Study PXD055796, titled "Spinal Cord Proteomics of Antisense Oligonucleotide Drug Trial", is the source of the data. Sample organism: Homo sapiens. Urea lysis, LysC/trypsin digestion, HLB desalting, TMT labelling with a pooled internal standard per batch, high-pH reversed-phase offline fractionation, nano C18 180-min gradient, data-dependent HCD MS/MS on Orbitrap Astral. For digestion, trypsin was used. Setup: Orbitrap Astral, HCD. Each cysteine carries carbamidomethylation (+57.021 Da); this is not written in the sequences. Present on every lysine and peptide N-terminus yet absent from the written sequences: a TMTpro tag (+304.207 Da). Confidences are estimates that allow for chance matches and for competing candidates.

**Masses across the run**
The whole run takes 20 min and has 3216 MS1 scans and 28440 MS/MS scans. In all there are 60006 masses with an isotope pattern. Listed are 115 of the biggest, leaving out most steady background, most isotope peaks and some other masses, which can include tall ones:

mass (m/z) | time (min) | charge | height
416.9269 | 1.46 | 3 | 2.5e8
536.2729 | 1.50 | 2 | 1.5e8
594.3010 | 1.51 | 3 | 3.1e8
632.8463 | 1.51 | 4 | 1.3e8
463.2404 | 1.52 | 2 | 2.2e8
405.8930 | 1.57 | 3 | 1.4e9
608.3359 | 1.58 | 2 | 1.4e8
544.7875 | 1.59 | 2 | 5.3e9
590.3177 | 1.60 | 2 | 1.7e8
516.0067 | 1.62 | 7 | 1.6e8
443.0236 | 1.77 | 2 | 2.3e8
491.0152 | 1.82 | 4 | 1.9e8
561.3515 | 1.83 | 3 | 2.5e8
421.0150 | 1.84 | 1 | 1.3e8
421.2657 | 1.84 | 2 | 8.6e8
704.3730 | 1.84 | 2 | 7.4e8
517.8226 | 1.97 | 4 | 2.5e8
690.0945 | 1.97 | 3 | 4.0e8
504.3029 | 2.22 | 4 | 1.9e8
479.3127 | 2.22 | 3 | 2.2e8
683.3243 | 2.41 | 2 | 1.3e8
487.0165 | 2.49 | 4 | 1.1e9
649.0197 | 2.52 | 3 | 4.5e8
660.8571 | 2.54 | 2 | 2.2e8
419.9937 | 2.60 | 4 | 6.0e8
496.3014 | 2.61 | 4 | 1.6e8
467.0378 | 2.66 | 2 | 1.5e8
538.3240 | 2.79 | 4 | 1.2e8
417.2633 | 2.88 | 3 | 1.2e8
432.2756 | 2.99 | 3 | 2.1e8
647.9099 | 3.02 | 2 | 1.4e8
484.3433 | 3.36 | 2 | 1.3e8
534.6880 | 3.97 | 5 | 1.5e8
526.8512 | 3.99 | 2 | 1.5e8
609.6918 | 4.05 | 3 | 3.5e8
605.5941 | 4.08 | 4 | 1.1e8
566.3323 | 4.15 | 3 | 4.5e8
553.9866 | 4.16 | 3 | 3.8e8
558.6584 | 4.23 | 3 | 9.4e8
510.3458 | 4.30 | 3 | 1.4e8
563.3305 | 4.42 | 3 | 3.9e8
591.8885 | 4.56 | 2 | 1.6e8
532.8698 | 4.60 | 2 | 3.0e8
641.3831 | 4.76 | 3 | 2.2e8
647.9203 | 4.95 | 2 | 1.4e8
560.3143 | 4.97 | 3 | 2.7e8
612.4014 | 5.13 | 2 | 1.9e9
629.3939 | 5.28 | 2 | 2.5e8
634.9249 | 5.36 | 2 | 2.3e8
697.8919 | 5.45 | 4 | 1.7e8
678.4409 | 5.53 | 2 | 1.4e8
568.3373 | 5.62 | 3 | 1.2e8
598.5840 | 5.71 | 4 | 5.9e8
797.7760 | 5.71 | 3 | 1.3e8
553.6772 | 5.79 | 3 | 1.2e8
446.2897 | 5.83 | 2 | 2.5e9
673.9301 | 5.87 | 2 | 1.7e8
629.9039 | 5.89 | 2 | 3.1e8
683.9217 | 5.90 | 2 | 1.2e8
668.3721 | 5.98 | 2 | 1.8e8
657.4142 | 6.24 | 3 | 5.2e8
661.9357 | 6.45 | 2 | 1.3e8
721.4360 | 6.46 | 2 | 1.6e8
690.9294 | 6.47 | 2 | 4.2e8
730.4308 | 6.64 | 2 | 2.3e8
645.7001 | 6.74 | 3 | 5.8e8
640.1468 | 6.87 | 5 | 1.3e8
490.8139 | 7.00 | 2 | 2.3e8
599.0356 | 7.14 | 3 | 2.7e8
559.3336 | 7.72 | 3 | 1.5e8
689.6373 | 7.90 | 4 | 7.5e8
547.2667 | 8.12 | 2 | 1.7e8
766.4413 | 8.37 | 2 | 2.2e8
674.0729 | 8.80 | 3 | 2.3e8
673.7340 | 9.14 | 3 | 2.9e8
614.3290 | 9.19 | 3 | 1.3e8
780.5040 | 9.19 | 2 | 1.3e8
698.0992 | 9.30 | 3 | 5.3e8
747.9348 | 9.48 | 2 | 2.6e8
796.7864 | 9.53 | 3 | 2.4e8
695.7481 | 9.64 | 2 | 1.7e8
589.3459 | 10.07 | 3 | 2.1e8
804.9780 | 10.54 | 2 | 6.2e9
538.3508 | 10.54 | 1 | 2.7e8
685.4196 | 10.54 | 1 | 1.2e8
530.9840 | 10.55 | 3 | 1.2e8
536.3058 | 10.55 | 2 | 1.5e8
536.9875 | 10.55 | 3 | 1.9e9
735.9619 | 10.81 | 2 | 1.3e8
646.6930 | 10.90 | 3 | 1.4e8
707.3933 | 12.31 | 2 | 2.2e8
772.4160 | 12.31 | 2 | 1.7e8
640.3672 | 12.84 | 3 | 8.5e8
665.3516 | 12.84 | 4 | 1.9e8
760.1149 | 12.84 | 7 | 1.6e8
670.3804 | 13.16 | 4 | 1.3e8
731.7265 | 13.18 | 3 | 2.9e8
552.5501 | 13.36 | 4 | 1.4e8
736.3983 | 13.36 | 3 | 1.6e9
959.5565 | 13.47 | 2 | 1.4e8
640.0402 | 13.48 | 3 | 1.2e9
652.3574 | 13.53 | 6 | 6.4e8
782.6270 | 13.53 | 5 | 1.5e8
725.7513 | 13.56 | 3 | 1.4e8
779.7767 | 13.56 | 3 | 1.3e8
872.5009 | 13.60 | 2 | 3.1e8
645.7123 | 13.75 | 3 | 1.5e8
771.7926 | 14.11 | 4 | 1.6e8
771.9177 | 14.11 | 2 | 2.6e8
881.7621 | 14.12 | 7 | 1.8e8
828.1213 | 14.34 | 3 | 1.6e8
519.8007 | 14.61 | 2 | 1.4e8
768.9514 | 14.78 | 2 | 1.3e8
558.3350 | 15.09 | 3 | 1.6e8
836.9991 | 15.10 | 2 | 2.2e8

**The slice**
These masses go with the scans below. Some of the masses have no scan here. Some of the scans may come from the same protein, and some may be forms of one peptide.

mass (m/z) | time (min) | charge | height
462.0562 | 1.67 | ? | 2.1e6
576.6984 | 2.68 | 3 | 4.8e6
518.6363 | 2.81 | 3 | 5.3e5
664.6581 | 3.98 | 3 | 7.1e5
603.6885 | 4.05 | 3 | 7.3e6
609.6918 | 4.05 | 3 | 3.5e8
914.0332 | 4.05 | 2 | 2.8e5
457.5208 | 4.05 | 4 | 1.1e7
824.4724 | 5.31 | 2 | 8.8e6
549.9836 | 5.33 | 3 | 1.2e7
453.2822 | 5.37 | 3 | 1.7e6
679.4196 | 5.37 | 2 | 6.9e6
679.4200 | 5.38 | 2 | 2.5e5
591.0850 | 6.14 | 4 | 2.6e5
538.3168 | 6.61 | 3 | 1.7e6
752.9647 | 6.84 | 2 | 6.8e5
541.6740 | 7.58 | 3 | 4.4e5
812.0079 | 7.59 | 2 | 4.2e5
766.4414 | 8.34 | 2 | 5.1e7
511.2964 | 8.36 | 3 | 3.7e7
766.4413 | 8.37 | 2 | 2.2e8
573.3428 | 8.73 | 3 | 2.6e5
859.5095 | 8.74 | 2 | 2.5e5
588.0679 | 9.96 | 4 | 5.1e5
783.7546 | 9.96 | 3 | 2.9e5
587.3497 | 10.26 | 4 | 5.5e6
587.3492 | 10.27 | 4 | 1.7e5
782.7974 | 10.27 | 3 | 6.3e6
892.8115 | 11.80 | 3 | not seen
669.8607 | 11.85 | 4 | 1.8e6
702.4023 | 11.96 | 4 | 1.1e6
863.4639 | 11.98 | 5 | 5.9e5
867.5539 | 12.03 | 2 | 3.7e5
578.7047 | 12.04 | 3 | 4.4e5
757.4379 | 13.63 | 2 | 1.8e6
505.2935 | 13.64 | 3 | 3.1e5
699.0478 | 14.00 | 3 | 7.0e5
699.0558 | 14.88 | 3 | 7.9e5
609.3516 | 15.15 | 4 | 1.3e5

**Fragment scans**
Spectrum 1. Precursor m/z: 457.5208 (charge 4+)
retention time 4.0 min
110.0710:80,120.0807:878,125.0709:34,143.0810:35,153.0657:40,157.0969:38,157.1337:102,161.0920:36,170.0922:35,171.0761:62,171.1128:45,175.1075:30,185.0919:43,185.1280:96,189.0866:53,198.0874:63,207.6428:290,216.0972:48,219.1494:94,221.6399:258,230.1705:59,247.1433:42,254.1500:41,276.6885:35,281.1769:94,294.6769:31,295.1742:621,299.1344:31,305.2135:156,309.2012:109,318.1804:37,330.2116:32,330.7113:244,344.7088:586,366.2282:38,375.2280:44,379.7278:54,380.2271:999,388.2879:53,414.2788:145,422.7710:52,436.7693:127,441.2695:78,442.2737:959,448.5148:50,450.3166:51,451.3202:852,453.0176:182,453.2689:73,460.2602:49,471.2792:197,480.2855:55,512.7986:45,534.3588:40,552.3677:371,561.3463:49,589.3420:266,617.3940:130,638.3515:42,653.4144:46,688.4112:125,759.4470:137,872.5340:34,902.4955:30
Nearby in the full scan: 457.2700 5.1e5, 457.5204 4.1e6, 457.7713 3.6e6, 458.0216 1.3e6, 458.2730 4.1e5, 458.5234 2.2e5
Shortlist:
* HFVALSTNTTK, 99%
Protein: Glucose-6-phosphate isomerase (GPI, P06744)
Peak labels: imm. H 110.0710, imm. F 120.0807, AL-CO internal 157.1337, ST-CO internal 161.0920, ST-H2O internal 171.0761, VA internal 171.1128, AL internal 185.1280, ST internal 189.0866, TN-H2O internal 198.0874, TN internal 216.0972, FV-CO internal 219.1494, b(1)++ 221.6399, FV internal 247.1433, y(2)++ 276.6885, b(2)++ 295.1742, cleaved tag 305.2135, FVA internal 318.1804, b(3)++ 344.7088, y(4)-H2O++ 375.2280, b(4)++ 380.2271, a(1)+ 414.2788, b(5)++ 436.7693, b(1)+ 442.2737, y(1)+ 451.3202, precursor-H2O++++ 453.0176, precursor-NH3++++ 453.2689, b(6)-H2O++ 471.2792, b(6)++ 480.2855, y(2)-H2O+ 534.3588, y(2)+ 552.3677, a(2)+ 561.3463, b(2)+ 589.3420, b(9)++ 638.3515, y(3)+ 653.4144, b(3)+ 688.4112, b(4)+ 759.4470, b(5)+ 872.5340

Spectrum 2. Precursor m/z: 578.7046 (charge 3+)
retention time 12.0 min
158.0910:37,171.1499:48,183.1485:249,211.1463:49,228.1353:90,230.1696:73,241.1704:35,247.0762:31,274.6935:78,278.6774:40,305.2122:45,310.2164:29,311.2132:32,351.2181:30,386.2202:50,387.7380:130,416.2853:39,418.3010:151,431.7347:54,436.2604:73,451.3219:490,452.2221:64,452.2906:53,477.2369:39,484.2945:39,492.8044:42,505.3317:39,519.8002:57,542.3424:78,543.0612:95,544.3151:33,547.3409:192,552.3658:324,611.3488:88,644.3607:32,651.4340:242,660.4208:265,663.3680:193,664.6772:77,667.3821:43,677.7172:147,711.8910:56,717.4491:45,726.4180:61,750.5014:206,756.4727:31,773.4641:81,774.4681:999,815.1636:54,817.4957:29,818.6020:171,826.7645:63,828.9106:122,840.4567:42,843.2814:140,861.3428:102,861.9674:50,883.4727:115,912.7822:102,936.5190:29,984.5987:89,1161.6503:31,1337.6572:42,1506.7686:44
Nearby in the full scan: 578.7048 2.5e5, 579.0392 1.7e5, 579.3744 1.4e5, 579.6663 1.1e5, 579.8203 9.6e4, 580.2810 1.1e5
Shortlist:
* LEINPLVVTK, 99%
Protein: ATP-citrate synthase (ACLY, P53396)
Peak labels: IN internal 228.1353, cleaved tag 305.2122, b(1)+ 418.3010, y(1)+ 451.3219, b(2)+ 547.3409, y(2)+ 552.3658, y(3)+ 651.4340, b(3)+ 660.4208, y(4)+ 750.5014, b(4)+ 774.4681, b(6)+ 984.5987

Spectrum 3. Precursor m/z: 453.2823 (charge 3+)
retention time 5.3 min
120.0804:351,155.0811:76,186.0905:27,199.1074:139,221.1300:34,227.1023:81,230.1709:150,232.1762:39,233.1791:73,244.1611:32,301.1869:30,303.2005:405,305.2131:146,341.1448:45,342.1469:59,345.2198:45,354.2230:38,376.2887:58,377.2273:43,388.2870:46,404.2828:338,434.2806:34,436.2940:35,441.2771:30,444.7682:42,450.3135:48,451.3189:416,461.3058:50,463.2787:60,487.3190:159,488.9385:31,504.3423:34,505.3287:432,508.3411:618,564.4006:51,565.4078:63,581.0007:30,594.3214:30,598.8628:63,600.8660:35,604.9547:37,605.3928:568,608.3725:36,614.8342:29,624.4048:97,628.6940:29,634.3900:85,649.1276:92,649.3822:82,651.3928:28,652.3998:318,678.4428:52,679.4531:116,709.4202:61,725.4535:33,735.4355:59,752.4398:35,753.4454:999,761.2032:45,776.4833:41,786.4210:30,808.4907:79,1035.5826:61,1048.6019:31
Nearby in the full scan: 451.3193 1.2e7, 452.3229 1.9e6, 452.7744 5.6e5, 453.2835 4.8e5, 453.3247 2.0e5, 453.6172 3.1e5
Shortlist:
* VTFTPGK, 98%
Protein: Mitochondrial inner membrane m-AAA protease component AFG3L2 (AFG3L2, Q9Y4W6)
Peak labels: imm. F 120.0804, PG internal 155.0811, TP internal 199.1074, y(3)++ 303.2005, cleaved tag 305.2131, a(1)+ 376.2887, b(1)+ 404.2828, y(1)+ 451.3189, b(2)-H2O+ 487.3190, b(2)+ 505.3287, y(2)+ 508.3411, y(3)+ 605.3928, a(3)+ 624.4048, b(3)-H2O+ 634.3900, b(3)+ 652.3998, a(4)+ 725.4535, b(4)-H2O+ 735.4355, b(4)+ 753.4454

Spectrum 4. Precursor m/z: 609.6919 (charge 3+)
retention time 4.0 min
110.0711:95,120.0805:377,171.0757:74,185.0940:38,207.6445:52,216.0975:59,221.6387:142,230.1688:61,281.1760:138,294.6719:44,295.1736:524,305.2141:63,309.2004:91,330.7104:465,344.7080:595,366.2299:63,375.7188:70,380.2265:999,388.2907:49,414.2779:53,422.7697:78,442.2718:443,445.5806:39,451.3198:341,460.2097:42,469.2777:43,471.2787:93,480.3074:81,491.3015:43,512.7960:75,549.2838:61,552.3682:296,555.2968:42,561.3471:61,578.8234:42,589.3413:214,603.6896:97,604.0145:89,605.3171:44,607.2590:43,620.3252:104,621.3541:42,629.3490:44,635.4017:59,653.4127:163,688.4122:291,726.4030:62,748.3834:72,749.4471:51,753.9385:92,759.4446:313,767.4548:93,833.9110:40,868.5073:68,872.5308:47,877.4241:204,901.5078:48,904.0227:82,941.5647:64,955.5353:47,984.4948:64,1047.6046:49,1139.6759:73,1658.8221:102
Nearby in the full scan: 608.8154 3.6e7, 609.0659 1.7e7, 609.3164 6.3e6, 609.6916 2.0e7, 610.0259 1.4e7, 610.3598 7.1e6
The same neutral mass as scan 1, at another charge and at about the same time. The peaks in common include scan 1's b(3)+, b(3)++, b(4)+, b(4)++, b(5)+, y(1)+, y(2)+ and y(3)+.
Shortlist:
* HFVALSTNTTK, 99%
Protein: Glucose-6-phosphate isomerase (GPI, P06744)
Peak labels: imm. H 110.0711, imm. F 120.0805, TN internal 216.0975, b(1)++ 221.6387, b(2)++ 295.1736, cleaved tag 305.2141, b(3)++ 344.7080, y(4)-NH3++ 375.7188, b(4)++ 380.2265, a(1)+ 414.2779, b(1)+ 442.2718, y(1)+ 451.3198, b(6)-H2O++ 471.2787, y(2)+ 552.3682, a(2)+ 561.3471, b(8)-H2O++ 578.8234, b(2)+ 589.3413, precursor-H2O+++ 603.6896, precursor-NH3+++ 604.0145, b(9)-H2O++ 629.3490, y(3)-H2O+ 635.4017, y(3)+ 653.4127, b(3)+ 688.4122, y(4)-H2O+ 749.4471, b(4)+ 759.4446, y(4)+ 767.4548, y(5)+ 868.5073, b(5)+ 872.5308, y(6)+ 955.5353

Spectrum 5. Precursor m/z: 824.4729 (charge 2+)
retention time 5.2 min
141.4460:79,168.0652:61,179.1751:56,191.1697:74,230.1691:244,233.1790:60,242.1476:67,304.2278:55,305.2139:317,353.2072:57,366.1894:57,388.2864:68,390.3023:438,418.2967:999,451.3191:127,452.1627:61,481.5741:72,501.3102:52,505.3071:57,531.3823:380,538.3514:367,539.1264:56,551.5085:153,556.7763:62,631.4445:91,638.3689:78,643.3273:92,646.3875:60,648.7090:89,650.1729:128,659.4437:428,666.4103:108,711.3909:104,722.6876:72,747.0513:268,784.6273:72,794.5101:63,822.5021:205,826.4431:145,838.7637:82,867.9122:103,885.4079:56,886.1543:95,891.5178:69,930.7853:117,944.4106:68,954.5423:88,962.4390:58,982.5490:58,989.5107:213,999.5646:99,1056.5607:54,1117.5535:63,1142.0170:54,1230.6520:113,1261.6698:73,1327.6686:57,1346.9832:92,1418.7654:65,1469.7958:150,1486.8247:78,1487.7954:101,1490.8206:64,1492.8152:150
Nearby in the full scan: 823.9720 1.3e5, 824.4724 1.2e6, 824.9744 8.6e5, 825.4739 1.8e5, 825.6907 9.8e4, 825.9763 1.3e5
Shortlist:
* LIQYCQSK, 99%
Protein: Aldo-keto reductase family 1 member B1 (AKR1B1, P15121)
Peak labels: IQ internal 242.1476, cleaved tag 305.2139, a(1)+ 390.3023, b(1)+ 418.2967, y(1)+ 451.3191, QYC internal 452.1627, b(2)+ 531.3823, y(2)+ 538.3514, a(3)+ 631.4445, b(3)+ 659.4437, y(3)+ 666.4103, a(4)+ 794.5101, b(4)+ 822.5021, y(4)+ 826.4431, a(5)+ 954.5423, b(5)+ 982.5490, y(5)+ 989.5107, y(6)+ 1117.5535, y(7)+ 1230.6520

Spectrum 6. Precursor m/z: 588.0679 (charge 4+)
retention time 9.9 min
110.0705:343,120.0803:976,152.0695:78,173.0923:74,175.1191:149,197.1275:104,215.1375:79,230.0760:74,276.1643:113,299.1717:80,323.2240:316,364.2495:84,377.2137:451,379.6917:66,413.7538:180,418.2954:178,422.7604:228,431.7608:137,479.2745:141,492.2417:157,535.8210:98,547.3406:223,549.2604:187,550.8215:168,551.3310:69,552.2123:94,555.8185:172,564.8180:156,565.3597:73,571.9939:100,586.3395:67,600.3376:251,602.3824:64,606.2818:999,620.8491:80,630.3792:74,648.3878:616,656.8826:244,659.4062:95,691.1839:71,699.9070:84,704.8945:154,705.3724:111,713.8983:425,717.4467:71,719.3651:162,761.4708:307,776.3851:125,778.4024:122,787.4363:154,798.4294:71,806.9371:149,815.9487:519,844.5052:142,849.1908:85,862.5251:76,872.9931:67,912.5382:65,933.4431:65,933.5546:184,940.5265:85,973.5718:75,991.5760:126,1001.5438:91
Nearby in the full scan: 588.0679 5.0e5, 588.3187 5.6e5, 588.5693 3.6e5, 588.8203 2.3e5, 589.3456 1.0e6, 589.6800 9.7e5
Shortlist:
* ELFSPLHALNFGIGGDTTR, 98%
Protein: Platelet-activating factor acetylhydrolase IB subunit alpha2 (PAFAH1B2, P68402)
Peak labels: imm. H 110.0705, imm. F 120.0803, y(1)+ 175.1191, GGD internal 230.0760, y(2)+ 276.1643, ALN internal 299.1717, y(3)+ 377.2137, y(8)-H2O++ 379.6917, y(4)+ 492.2417, b(2)+ 547.3406, y(5)+ 549.2604, b(7)-H2O++ 555.8185, b(7)++ 564.8180, b(8)++ 600.3376, y(6)+ 606.2818, b(9)++ 656.8826, b(10)-H2O++ 704.8945, b(10)++ 713.8983, y(7)+ 719.3651, y(8)+ 776.3851, b(11)++ 787.4363, b(12)-H2O++ 806.9371, b(12)++ 815.9487, b(6)-H2O+ 973.5718, b(6)+ 991.5760

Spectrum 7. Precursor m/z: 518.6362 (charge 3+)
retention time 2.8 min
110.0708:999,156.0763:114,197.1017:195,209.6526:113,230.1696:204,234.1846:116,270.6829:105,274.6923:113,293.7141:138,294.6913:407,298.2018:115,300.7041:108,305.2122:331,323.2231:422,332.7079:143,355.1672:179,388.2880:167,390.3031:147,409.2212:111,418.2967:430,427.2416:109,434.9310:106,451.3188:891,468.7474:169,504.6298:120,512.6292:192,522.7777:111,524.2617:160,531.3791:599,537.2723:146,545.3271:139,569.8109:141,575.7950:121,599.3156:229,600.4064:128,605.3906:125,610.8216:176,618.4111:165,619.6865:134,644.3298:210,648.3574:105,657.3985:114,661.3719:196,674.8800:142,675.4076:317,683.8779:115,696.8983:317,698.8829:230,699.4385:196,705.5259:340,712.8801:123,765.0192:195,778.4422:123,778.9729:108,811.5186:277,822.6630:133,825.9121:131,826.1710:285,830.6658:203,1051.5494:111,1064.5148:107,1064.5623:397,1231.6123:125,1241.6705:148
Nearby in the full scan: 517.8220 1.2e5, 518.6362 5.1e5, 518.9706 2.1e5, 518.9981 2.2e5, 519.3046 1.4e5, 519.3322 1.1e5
Shortlist:
* LLSCTSHK, 99%
Protein: Aldo-keto reductase family 1 member B1 (AKR1B1, P15121)
Peak labels: imm. H 110.0708, y(2)++ 294.6913, cleaved tag 305.2122, a(1)+ 390.3031, b(1)+ 418.2967, y(1)+ 451.3188, y(5)++ 468.7474, precursor-H2O+++ 512.6292, b(2)+ 531.3791, b(3)-H2O+ 600.4064, b(3)+ 618.4111, y(3)-H2O+ 657.3985, y(3)+ 675.4076, b(4)+ 778.4422

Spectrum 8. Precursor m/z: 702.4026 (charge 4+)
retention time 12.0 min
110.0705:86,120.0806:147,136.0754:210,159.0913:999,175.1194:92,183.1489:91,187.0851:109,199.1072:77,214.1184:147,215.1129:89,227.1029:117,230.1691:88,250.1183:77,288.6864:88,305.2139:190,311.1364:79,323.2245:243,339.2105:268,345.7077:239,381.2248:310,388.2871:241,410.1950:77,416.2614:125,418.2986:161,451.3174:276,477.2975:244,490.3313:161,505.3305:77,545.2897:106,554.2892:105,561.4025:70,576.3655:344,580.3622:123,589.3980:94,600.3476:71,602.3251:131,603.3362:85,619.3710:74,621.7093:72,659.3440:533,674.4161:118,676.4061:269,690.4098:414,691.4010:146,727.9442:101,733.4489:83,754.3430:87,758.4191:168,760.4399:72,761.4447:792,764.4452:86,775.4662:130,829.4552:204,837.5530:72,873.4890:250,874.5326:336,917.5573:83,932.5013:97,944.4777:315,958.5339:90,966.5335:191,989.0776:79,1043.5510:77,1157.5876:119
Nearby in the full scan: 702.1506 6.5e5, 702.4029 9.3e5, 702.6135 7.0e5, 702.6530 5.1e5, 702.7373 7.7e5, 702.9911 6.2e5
Shortlist:
* TAVNALWGKVNVDAVGGEALGR selected as M+1, 99%
Protein: Hemoglobin subunit delta (HBD, P02042) (or a close relative)
Peak labels: imm. W 159.0913, y(1)+ 175.1194, VN internal 214.1184, y(2)-NH3+ 215.1129, cleaved tag 305.2139, y(4)+ 416.2614, b(2)+ 477.2975, GK internal 490.3313, b(3)+ 576.3655, GKV internal 589.3980, y(6)+ 602.3251, y(7)+ 659.3440, WGK internal 676.4061, b(4)+ 690.4098, a(5)+ 733.4489, y(8)+ 758.4191, b(5)+ 761.4447, b(9)++ 775.4662, y(9)+ 829.4552, y(15)++ 873.4890, b(6)+ 874.5326, y(10)+ 944.4777, y(16)++ 966.5335, b(13)++ 989.0776, y(11)+ 1043.5510, y(12)+ 1157.5876

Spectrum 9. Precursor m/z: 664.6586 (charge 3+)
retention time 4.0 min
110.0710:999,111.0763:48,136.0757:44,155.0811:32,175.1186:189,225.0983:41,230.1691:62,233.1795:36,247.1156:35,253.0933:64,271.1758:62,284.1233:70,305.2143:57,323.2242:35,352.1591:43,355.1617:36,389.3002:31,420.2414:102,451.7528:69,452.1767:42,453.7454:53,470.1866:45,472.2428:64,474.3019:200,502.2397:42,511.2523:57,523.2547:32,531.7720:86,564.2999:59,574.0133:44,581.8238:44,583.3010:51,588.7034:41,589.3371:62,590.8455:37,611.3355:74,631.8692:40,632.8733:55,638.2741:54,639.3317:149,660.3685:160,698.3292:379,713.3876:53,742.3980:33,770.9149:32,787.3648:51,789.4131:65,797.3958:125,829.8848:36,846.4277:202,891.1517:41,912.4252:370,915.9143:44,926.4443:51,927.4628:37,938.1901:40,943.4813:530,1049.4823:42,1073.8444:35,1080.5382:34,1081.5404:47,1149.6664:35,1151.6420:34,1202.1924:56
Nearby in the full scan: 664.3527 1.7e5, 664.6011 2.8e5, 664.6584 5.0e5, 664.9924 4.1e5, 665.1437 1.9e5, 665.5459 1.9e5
Shortlist:
* DYDVDHPGEADSVLR, 99%
Protein: SURP and G-patch domain-containing protein 2 (SUGP2, Q8IX01)
Peak labels: imm. H 110.0710, imm. Y 136.0757, PG internal 155.0811, y(1)+ 175.1186, DH-CO internal 225.0983, DH internal 253.0933, y(2)-NH3+ 271.1758, PGE internal 284.1233, cleaved tag 305.2143, VDH internal 352.1591, PGEA internal 355.1617, b(1)+ 420.2414, PGEAD internal 470.1866, y(9)++ 472.2428, y(4)+ 474.3019, y(10)-H2O++ 531.7720, b(2)+ 583.3010, y(6)+ 660.3685, b(3)+ 698.3292, y(7)+ 789.4131, b(4)+ 797.3958, y(8)+ 846.4277, b(5)+ 912.4252, y(9)+ 943.4813, b(6)+ 1049.4823, y(10)+ 1080.5382

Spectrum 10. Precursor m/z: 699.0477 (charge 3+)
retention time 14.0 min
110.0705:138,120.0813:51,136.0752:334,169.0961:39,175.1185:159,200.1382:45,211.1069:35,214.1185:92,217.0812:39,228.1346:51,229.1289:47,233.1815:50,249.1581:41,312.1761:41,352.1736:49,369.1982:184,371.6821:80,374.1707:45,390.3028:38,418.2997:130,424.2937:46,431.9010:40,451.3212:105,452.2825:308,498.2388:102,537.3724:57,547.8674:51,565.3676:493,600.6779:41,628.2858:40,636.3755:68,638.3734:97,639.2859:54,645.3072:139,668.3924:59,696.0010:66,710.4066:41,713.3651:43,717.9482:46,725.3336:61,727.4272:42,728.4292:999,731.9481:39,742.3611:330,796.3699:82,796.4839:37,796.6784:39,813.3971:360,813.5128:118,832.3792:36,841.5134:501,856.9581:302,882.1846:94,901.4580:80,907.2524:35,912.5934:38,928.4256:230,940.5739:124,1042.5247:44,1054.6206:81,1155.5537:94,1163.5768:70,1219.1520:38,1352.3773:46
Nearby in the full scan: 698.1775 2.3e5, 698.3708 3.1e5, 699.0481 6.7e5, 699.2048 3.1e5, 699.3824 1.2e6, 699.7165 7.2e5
Shortlist:
* FLYIVNLDAPFEGHR, 99%
Protein: GATOR2 complex protein WDR59 (WDR59, Q6PJI9)
Peak labels: imm. H 110.0705, imm. F 120.0813, imm. Y 136.0752, AP internal 169.0961, y(1)+ 175.1185, NL-CO internal 200.1382, VN internal 214.1185, NL internal 228.1346, y(2)+ 312.1761, y(3)-NH3+ 352.1736, y(3)+ 369.1982, y(6)++ 371.6821, PFE internal 374.1707, b(1)+ 452.2825, y(4)+ 498.2388, a(2)+ 537.3724, b(2)+ 565.3676, y(5)-NH3+ 628.2858, y(5)+ 645.3072, y(6)-NH3+ 725.3336, b(3)+ 728.4292, y(6)+ 742.3611, y(7)-NH3+ 796.3699, y(7)+ 813.3971, a(4)+ 813.5128, b(4)+ 841.5134, y(8)+ 928.4256, b(5)+ 940.5739, b(6)+ 1054.6206, y(10)+ 1155.5537

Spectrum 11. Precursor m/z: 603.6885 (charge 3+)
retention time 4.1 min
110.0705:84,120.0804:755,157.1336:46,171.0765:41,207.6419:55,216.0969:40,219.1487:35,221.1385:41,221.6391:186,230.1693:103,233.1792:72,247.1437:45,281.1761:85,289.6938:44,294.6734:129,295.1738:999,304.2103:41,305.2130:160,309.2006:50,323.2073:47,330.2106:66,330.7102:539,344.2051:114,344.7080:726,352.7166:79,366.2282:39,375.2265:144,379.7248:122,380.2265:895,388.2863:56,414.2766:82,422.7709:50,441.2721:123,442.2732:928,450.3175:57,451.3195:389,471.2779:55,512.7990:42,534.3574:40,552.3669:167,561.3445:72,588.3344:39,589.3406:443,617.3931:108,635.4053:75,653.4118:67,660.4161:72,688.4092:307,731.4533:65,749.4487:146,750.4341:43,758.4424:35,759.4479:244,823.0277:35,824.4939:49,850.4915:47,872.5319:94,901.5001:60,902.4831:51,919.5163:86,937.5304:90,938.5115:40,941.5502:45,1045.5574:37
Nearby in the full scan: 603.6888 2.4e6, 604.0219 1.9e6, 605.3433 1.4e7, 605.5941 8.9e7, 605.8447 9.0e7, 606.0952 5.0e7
Against scan 4, the neutral mass is about 18.01 Da lighter. Recurring here: that scan's b(2)++, b(3)+, b(3)++, b(4)+, b(4)++, b(5)+, y(1)+ and y(2)+. Shifted by that mass: scan 4's y(3)+ to 635.4053, y(4)+ to 749.4487, y(5)+ to 850.4915, y(6)+ to 937.5304.
Shortlist:
* HFVALSTNT(-h2o)TK, 60%
* HFVALS(-h2o)TNTTK, 15%
* HFVALST(-h2o)NTTK, 10%
Protein: Glucose-6-phosphate isomerase (GPI, P06744)
Peak labels (top candidate): imm. H 110.0705, imm. F 120.0804, TN internal 216.0969, FV-CO internal 219.1487, b(1)++ 221.6391, FV internal 247.1437, b(2)++ 295.1738, cleaved tag 305.2130, y(3)-H2O++ 309.2006, b(3)++ 344.7080, y(4)++ 375.2265, b(4)++ 380.2265, a(1)+ 414.2766, b(1)+ 442.2732, y(1)+ 451.3195, b(6)-H2O++ 471.2779, y(2)-H2O+ 534.3574, y(2)+ 552.3669, a(2)+ 561.3445, b(2)+ 589.3406, y(3)-H2O+ 617.3931, y(3)+ 635.4053, a(3)+ 660.4161, b(3)+ 688.4092, a(4)+ 731.4533, y(4)+ 749.4487, b(4)+ 759.4479, y(5)+ 850.4915, b(5)+ 872.5319, y(6)-H2O+ 919.5163, y(6)+ 937.5304, b(6)-H2O+ 941.5502

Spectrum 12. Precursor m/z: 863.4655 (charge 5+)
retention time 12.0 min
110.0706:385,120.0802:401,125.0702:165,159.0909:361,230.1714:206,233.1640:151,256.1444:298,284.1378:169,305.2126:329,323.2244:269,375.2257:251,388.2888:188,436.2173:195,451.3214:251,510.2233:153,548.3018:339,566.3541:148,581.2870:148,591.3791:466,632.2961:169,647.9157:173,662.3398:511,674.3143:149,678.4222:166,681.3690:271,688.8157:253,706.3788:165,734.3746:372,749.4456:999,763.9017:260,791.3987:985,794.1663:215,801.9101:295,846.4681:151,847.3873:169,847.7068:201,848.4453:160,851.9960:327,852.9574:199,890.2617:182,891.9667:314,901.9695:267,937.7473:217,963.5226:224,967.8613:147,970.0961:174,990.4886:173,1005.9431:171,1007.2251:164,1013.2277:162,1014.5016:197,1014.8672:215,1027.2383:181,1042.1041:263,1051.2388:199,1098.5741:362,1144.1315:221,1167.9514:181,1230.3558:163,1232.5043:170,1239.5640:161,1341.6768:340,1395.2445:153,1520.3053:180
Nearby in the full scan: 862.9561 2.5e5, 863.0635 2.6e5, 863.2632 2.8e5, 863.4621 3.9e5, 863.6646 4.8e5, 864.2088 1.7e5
Shortlist:
* ENWGPWSAGGSRQVQFHQ(deam)GFGDLAVLKPSNK selected as M+2, 40%
* ENWGPWSAGGSRQVQFHQGFGDLAVLKPSNK selected as M+3, 30%
* ENWGPWSAGGSRQVQ(deam)FHQGFGDLAVLKPSNK selected as M+2, 10%
* ENWGPWSAGGSRQ(deam)VQFHQGFGDLAVLKPSNK selected as M+2, 10%
Protein: Unconventional myosin-Ie (MYO1E, Q12965)
Peak labels (top candidate): imm. H 110.0706, imm. F 120.0802, imm. W 159.0909, cleaved tag 305.2126, y(4)++ 375.2257, y(1)+ 451.3214, b(2)+ 548.3018, y(5)++ 591.3791, y(6)++ 647.9157, a(3)+ 706.3788, b(3)+ 734.3746, y(4)+ 749.4456, b(4)+ 791.3987, y(23)+++ 1027.2383, y(14)++ 1042.1041

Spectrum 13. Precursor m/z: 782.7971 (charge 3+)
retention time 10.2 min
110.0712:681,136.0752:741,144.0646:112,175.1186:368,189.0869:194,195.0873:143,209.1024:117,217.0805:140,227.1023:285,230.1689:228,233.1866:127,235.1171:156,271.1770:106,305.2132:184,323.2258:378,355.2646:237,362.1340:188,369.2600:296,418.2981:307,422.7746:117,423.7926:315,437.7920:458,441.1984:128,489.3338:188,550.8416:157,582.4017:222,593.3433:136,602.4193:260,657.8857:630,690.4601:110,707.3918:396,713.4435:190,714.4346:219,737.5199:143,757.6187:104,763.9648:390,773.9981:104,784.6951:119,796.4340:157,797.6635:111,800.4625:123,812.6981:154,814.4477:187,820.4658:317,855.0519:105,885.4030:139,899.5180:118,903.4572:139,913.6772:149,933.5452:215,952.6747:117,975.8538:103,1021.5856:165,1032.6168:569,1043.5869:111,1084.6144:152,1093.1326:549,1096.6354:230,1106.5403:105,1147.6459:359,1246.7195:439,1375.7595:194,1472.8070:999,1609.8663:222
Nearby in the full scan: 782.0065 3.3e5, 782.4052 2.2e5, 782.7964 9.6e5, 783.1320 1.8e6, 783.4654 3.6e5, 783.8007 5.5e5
Shortlist:
* KHPEVDVLINFASLR, 99%
Protein: ATP-citrate synthase (ACLY, P53396)
Peak labels: imm. H 110.0712, y(1)+ 175.1186, PE internal 227.1023, HP internal 235.1171, y(2)-NH3+ 271.1770, cleaved tag 305.2132, b(1)++ 369.2600, b(2)++ 437.7920, PEVD internal 441.1984, b(4)++ 550.8416, y(5)+ 593.3433, b(6)++ 657.8857, y(6)+ 707.3918, b(1)+ 737.5199, b(8)++ 763.9648, y(14)-H2O++ 796.4340, y(7)+ 820.4658, y(8)+ 933.5452, b(13)-NH3++ 1021.5856, y(9)+ 1032.6168, y(10)+ 1147.6459, y(11)+ 1246.7195, y(12)+ 1375.7595, y(13)+ 1472.8070, y(14)+ 1609.8663

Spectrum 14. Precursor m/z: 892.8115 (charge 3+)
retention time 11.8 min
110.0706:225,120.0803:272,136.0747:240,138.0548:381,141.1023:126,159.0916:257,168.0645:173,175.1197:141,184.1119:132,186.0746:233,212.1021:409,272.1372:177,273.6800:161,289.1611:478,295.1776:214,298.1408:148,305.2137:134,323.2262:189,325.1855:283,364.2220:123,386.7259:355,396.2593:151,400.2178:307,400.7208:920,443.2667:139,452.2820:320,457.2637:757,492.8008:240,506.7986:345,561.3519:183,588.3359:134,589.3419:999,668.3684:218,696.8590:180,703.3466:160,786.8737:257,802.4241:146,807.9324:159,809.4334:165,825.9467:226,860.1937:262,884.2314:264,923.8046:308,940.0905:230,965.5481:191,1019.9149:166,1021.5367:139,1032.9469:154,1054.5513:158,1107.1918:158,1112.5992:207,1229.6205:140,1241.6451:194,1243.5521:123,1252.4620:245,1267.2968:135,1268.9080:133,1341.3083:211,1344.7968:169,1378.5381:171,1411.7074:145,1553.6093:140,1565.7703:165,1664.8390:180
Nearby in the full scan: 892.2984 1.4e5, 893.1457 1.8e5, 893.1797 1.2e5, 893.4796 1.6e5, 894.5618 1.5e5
Shortlist:
* FHPNLVVGGTYSGQIVLWDNR, 99%
Protein: Cytoplasmic dynein 1 intermediate chain 2 (DYNC1I2, Q13409) (or a close relative)
Peak labels: imm. H 110.0706, imm. F 120.0803, imm. Y 136.0747, imm. W 159.0916, y(1)+ 175.1197, PN internal 212.1021, y(2)-NH3+ 272.1372, y(2)+ 289.1611, b(2)++ 295.1776, cleaved tag 305.2137, PNL internal 325.1855, b(4)++ 400.7208, b(1)+ 452.2820, b(5)++ 457.2637, b(6)++ 506.7986, a(2)+ 561.3519, b(2)+ 589.3419, y(5)+ 703.3466, y(6)+ 802.4241, y(14)+ 1565.7703, y(15)+ 1664.8390

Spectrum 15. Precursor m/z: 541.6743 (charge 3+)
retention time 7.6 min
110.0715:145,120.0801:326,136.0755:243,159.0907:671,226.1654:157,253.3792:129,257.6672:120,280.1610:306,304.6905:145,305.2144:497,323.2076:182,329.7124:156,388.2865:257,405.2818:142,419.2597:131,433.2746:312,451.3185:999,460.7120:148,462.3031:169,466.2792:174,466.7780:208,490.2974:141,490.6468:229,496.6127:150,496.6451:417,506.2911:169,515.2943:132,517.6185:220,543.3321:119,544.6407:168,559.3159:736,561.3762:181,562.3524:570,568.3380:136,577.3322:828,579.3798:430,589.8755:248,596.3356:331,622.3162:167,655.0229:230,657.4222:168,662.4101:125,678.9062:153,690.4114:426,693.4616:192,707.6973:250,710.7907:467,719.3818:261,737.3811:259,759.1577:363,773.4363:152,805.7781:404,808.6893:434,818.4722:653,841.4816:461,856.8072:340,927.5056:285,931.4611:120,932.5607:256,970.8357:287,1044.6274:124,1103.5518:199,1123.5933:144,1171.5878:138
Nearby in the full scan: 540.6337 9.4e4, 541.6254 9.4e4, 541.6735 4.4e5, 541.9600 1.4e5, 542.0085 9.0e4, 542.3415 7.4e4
Shortlist:
* NASLQLLQK, 99%
Protein: Pleckstrin homology-like domain family B member 1 (PHLDB1, Q86UU1)
Peak labels: y(1)++ 226.1654, cleaved tag 305.2144, b(1)+ 419.2597, y(1)+ 451.3185, a(2)+ 462.3031, b(2)+ 490.2974, b(3)-H2O+ 559.3159, y(2)-NH3+ 562.3524, b(3)+ 577.3322, y(2)+ 579.3798, b(4)+ 690.4114, b(5)+ 818.4722, b(7)+ 1044.6274

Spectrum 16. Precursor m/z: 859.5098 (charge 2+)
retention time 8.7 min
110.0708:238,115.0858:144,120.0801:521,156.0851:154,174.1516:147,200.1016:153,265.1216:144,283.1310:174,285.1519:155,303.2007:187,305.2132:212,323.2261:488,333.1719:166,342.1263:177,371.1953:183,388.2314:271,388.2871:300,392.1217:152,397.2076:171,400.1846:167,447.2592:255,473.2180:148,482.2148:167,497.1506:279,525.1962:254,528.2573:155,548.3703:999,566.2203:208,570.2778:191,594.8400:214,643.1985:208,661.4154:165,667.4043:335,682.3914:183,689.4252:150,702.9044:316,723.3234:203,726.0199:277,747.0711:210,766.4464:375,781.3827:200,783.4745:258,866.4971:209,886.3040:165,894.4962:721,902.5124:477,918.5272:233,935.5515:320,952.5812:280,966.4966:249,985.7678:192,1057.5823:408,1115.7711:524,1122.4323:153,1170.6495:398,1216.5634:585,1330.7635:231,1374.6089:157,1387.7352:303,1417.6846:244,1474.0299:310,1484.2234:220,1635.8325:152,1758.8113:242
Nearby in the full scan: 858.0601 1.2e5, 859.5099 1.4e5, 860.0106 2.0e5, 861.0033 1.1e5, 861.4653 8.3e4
Shortlist:
* GLGYAQYLPK, 90%
Protein: Mitochondrial inner membrane m-AAA protease component AFG3L2 (AFG3L2, Q9Y4W6)
Peak labels: cleaved tag 305.2132, y(2)+ 548.3703, b(5)+ 766.4464, b(6)+ 894.4962, y(5)-NH3+ 935.5515, y(5)+ 952.5812, b(7)+ 1057.5823, b(8)+ 1170.6495

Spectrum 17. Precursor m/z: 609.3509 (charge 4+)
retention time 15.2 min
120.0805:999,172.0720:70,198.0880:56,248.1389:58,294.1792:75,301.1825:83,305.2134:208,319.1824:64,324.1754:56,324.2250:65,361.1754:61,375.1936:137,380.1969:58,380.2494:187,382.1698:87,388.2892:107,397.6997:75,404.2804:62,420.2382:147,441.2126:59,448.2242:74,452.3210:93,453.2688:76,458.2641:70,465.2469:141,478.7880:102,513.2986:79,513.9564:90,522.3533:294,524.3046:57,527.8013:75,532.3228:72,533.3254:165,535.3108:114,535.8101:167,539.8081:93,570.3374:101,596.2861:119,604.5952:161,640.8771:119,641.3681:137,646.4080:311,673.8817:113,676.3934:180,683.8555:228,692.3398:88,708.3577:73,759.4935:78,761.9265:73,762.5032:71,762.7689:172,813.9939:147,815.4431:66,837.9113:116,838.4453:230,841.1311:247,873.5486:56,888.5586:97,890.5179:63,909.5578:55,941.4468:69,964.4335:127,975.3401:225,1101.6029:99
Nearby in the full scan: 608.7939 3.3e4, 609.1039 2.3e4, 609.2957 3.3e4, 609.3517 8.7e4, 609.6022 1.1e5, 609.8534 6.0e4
Shortlist:
* DIILQSNPLLEAFGN(-nh3)AK, 35%
Protein: Unconventional myosin-Ie (MYO1E, Q12965) (or a close relative), if the peptide is right
Peak labels: imm. F 120.0805, cleaved tag 305.2134, PLL internal 324.2250, b(1)+ 420.2382, PLLE internal 453.2688, y(2)+ 522.3533, PLLEA internal 524.3046, b(2)+ 533.3254, b(3)+ 646.4080, y(10)++ 673.8817, y(4)+ 676.3934, b(4)+ 759.4935, y(13)++ 838.4453

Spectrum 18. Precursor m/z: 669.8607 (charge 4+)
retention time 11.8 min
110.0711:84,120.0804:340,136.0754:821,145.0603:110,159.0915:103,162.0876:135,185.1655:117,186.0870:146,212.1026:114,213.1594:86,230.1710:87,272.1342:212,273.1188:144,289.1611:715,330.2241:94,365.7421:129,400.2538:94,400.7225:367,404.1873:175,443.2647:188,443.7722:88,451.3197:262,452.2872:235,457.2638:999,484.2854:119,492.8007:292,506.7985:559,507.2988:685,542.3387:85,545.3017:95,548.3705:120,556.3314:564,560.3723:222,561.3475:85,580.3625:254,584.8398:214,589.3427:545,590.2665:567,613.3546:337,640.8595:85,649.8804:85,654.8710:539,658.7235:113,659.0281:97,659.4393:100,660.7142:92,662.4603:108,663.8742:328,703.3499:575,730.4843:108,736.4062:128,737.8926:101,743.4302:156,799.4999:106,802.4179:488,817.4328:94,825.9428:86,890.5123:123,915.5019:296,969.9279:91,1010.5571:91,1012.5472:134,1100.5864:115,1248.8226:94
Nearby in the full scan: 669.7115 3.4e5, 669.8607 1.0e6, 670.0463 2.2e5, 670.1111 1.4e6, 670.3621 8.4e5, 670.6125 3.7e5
The same neutral mass as scan 14, at another charge and at about the same time. Recurring here: scan 14's b(1)+, b(2)+, b(4)++, b(5)++, b(6)++, y(2)+, y(5)+ and y(6)+.
Shortlist:
* FHPNLVVGGTYSGQIVLWDNR, 99%
Protein: Cytoplasmic dynein 1 intermediate chain 2 (DYNC1I2, Q13409) (or a close relative)
Peak labels: imm. H 110.0711, imm. F 120.0804, imm. Y 136.0754, SG internal 145.0603, imm. W 159.0915, LV-CO internal 185.1655, GQ internal 186.0870, PN internal 212.1026, LV internal 213.1594, y(2)-NH3+ 272.1342, SGQ internal 273.1188, y(2)+ 289.1611, b(4)++ 400.7225, y(3)+ 404.1873, b(1)+ 452.2872, b(5)++ 457.2638, b(6)++ 506.7985, b(6)++ iso1 507.2988, b(7)++ 556.3314, a(2)+ 561.3475, b(8)++ 584.8398, b(2)+ 589.3427, y(4)+ 590.2665, b(9)++ 613.3546, b(10)-H2O++ 654.8710, b(10)++ 663.8742, y(5)+ 703.3499, b(11)-H2O++ 736.4062, y(6)+ 802.4179, b(13)++ 817.4328, y(7)+ 915.5019, y(9)+ 1100.5864

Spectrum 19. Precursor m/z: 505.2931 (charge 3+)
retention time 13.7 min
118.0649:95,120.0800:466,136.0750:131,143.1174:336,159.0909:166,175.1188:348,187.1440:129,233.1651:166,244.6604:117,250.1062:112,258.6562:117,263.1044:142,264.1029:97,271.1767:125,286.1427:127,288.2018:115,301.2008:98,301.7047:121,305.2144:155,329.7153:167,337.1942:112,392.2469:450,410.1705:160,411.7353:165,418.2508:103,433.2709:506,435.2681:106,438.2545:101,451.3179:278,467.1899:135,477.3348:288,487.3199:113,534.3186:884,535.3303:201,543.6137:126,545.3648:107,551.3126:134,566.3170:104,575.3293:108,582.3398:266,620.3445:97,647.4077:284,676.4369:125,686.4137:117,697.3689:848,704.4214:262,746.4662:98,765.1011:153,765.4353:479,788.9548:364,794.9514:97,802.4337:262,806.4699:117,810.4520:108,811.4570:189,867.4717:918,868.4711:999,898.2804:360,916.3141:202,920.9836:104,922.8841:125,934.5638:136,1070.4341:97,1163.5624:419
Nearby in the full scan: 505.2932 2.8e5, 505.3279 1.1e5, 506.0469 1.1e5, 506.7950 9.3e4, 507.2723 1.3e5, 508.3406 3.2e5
Shortlist:
* QTIGLDFFLR, 99%
Protein: Ras-related protein Rab-28 (RAB28, P51157)
Peak labels: imm. F 120.0800, y(1)+ 175.1188, y(2)-NH3+ 271.1767, y(2)+ 288.2018, cleaved tag 305.2144, DFF internal 410.1705, y(3)-NH3+ 418.2508, b(1)+ 433.2709, y(3)+ 435.2681, b(2)+ 534.3186, y(4)+ 582.3398, b(3)+ 647.4077, b(4)-H2O+ 686.4137, y(5)+ 697.3689, b(4)+ 704.4214, y(6)+ 810.4520, y(7)+ 867.4717, y(7)+ iso1 868.4711

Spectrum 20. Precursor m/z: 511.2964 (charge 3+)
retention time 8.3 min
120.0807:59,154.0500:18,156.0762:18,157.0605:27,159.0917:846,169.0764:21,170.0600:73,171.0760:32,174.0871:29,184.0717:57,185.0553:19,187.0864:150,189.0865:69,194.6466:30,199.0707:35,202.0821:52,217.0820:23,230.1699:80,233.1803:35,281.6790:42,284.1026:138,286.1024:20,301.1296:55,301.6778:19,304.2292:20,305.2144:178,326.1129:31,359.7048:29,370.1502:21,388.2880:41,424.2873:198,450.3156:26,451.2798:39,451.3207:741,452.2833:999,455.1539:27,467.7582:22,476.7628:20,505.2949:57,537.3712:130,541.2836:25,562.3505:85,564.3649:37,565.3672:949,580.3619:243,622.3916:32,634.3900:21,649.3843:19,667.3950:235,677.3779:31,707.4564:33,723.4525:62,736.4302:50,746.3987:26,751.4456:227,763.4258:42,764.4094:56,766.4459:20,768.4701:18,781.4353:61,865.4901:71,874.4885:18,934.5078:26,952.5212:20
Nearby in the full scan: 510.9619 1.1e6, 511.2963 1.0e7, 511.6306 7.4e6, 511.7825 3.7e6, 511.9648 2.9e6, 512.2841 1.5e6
Shortlist:
* FIWNSEK, 99%
Protein: Sodium/potassium-transporting ATPase subunit beta-1 (ATP1B1, P05026)
Peak labels: imm. F 120.0807, imm. W 159.0917, NS-CO internal 174.0871, NS-H2O internal 184.0717, SE-CO internal 189.0865, SE-H2O internal 199.0707, NS internal 202.0821, SE internal 217.0820, y(2)-H2O++ 281.6790, WN internal 301.1296, cleaved tag 305.2144, a(1)+ 424.2873, y(1)+ 451.3207, b(1)+ 452.2833, precursor-H2O+++ 505.2949, a(2)+ 537.3712, y(2)-H2O+ 562.3505, b(2)+ 565.3672, y(2)+ 580.3619, y(3)-H2O+ 649.3843, y(3)+ 667.3950, a(3)+ 723.4525, b(3)+ 751.4456, y(4)-H2O+ 763.4258, y(4)-NH3+ 764.4094, precursor++ 766.4459, y(4)+ 781.4353, b(4)+ 865.4901, b(5)-H2O+ 934.5078, b(5)+ 952.5212

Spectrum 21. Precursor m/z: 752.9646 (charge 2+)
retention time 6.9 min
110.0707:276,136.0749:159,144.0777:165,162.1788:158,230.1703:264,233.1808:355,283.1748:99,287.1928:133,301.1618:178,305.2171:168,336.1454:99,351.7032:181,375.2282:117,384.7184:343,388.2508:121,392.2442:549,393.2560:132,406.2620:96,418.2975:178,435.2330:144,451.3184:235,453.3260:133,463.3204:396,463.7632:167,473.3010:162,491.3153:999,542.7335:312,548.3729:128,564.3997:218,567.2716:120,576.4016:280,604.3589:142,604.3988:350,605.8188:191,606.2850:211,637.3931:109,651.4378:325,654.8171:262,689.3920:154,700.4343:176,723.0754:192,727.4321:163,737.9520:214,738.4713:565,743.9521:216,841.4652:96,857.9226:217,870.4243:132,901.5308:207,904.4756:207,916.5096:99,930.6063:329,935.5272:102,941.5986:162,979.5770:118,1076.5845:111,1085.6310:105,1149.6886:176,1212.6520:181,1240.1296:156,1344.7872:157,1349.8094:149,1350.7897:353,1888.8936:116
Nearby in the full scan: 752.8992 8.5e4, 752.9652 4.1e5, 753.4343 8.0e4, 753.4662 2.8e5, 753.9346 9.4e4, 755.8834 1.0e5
Shortlist:
* SVIYSSLK, 99%
Protein: Isoform 2 of Phosphatidate cytidylyltransferase, mitochondrial (TAMM41, Q96BW9-2) (or a close relative)
Peak labels: imm. Y 136.0749, cleaved tag 305.2171, b(1)+ 392.2442, y(1)+ 451.3184, a(2)+ 463.3204, b(2)-H2O+ 473.3010, b(2)+ 491.3153, y(2)+ 564.3997, a(3)+ 576.4016, b(3)+ 604.3988, y(3)+ 651.4378, y(4)+ 738.4713, precursor-H2O++ 743.9521, y(5)+ 901.5308

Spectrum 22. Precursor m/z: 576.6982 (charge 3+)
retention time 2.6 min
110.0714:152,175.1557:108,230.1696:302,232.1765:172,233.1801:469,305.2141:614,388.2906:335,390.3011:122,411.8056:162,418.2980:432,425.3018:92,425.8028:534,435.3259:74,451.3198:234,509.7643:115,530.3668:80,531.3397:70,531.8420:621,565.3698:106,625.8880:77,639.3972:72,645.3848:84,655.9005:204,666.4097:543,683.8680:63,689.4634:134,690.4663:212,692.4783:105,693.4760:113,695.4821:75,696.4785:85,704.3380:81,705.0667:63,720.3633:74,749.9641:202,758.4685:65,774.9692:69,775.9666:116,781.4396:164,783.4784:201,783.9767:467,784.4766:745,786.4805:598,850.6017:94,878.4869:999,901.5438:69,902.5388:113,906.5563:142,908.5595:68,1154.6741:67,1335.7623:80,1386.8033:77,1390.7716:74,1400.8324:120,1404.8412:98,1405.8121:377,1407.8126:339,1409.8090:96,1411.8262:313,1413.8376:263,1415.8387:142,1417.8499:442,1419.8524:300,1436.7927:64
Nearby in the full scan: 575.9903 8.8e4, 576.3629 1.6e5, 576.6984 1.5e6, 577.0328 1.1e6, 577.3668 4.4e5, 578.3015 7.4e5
Shortlist:
* LKPDTNK, 99%
Protein: Peroxynitrite isomerase THAP4 (THAP4, Q8WY91)
Peak labels: cleaved tag 305.2141, a(1)+ 390.3011, b(1)+ 418.2980, b(2)++ 425.8028, y(1)+ 451.3198, b(4)++ 531.8420, y(2)+ 565.3698, b(6)++ 639.3972, KPD internal 645.3848, y(6)++ 655.9005, y(3)+ 666.4097, y(4)+ 781.4396, b(2)+ 850.6017, y(5)+ 878.4869

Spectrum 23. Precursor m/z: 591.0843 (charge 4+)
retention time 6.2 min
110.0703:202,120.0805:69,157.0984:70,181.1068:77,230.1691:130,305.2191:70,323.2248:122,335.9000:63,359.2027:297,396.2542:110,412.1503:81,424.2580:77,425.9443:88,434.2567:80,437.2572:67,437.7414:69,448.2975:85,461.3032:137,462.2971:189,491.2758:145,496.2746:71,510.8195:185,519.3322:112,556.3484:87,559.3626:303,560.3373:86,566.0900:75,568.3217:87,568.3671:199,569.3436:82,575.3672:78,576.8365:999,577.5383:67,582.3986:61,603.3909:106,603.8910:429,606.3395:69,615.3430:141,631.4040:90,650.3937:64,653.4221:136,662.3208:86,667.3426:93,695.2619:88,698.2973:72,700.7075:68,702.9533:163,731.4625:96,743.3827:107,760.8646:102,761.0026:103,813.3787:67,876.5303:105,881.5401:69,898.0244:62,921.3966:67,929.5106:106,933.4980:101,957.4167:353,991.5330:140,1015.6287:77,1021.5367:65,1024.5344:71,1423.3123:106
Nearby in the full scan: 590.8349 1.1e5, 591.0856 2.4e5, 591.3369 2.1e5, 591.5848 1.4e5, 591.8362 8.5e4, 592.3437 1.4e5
Shortlist:
* KPSITAVVGSMDAHPSR, 99%
Protein: Protein argonaute-1 (AGO1, Q9UL18)
Peak labels: imm. H 110.0703, y(3)+ 359.2027, b(3)++ 461.3032, b(5)-H2O++ 559.3626, b(5)++ 568.3671, b(6)++ 603.8910, b(7)++ 653.4221, b(8)++ 702.9533, b(9)++ 731.4625, y(7)+ 813.3787, b(12)++ 898.0244, y(9)+ 957.4167

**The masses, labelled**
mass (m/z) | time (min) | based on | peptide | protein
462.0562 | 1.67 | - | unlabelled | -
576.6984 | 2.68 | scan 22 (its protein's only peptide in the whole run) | LKPDTNK | THAP4 (rests on one peptide)
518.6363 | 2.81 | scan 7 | LLSCTSHK | AKR1B1
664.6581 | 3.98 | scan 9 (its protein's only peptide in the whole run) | DYDVDHPGEADSVLR | SUGP2 (rests on one peptide)
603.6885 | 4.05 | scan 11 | HFVALSTNT(-h2o)TK (site uncertain) | GPI
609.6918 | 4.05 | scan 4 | HFVALSTNTTK | GPI
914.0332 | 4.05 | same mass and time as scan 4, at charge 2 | HFVALSTNTTK | GPI
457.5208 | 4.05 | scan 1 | HFVALSTNTTK | GPI
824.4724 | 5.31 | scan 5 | LIQYCQSK | AKR1B1
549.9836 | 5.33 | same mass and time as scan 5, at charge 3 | LIQYCQSK | AKR1B1
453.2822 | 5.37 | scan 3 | VTFTPGK | AFG3L2
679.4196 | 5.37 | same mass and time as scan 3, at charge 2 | VTFTPGK | AFG3L2
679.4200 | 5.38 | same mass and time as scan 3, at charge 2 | VTFTPGK | AFG3L2
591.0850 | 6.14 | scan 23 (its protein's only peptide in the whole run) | KPSITAVVGSMDAHPSR | AGO1 (rests on one peptide)
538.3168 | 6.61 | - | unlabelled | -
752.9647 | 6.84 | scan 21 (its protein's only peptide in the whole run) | SVIYSSLK | TAMM41 (or a close relative) (rests on one peptide)
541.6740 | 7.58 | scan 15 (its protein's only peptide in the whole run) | NASLQLLQK | PHLDB1 (rests on one peptide)
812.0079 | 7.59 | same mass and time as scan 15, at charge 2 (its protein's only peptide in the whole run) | NASLQLLQK | PHLDB1 (rests on one peptide)
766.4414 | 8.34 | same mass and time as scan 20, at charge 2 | FIWNSEK | ATP1B1
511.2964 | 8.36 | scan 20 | FIWNSEK | ATP1B1
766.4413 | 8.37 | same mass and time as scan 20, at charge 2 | FIWNSEK | ATP1B1
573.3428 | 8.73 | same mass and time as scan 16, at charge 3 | GLGYAQYLPK | AFG3L2
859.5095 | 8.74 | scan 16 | GLGYAQYLPK | AFG3L2
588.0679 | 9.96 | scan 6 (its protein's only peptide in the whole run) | ELFSPLHALNFGIGGDTTR | PAFAH1B2 (rests on one peptide)
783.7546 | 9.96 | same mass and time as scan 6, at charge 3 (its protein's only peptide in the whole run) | ELFSPLHALNFGIGGDTTR | PAFAH1B2 (rests on one peptide)
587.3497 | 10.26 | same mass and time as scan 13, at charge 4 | KHPEVDVLINFASLR | ACLY
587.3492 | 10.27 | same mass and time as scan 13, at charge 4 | KHPEVDVLINFASLR | ACLY
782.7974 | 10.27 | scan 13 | KHPEVDVLINFASLR | ACLY
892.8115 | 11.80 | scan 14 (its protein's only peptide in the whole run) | FHPNLVVGGTYSGQIVLWDNR | DYNC1I2 (or a close relative) (rests on one peptide)
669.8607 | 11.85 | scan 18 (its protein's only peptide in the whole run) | FHPNLVVGGTYSGQIVLWDNR | DYNC1I2 (or a close relative) (rests on one peptide)
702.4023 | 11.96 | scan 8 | TAVNALWGKVNVDAVGGEALGR selected as M+1 | HBD (or a close relative)
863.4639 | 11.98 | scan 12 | ENWGPWSAGGSRQVQFHQ(deam)GFGDLAVLKPSNK selected as M+2 (uncertain) | MYO1E
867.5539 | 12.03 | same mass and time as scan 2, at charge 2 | LEINPLVVTK | ACLY
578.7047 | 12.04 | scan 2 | LEINPLVVTK | ACLY
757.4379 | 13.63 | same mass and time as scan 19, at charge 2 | QTIGLDFFLR | RAB28
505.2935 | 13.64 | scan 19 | QTIGLDFFLR | RAB28
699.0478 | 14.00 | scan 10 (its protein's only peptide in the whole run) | FLYIVNLDAPFEGHR | WDR59 (rests on one peptide)
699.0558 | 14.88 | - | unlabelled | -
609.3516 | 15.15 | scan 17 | DIILQSNPLLEAFGN(-nh3)AK (only a guess) | MYO1E (or a close relative), if the peptide is right

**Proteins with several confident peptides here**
- Scans 2 and 13: 2 peptides of ATP-citrate synthase (ACLY, P53396). These scans cover residues 200-209 and 562-576 of its 1101 residues.
- Scans 3 and 16: 2 peptides of Mitochondrial inner membrane m-AAA protease component AFG3L2 (AFG3L2, Q9Y4W6). These scans cover residues 198-204 and 602-611 of its 797 residues.
- Scans 5 and 7: 2 peptides of Aldo-keto reductase family 1 member B1 (AKR1B1, P15121). These scans cover residues 196-203 and 301-308 of its 316 residues.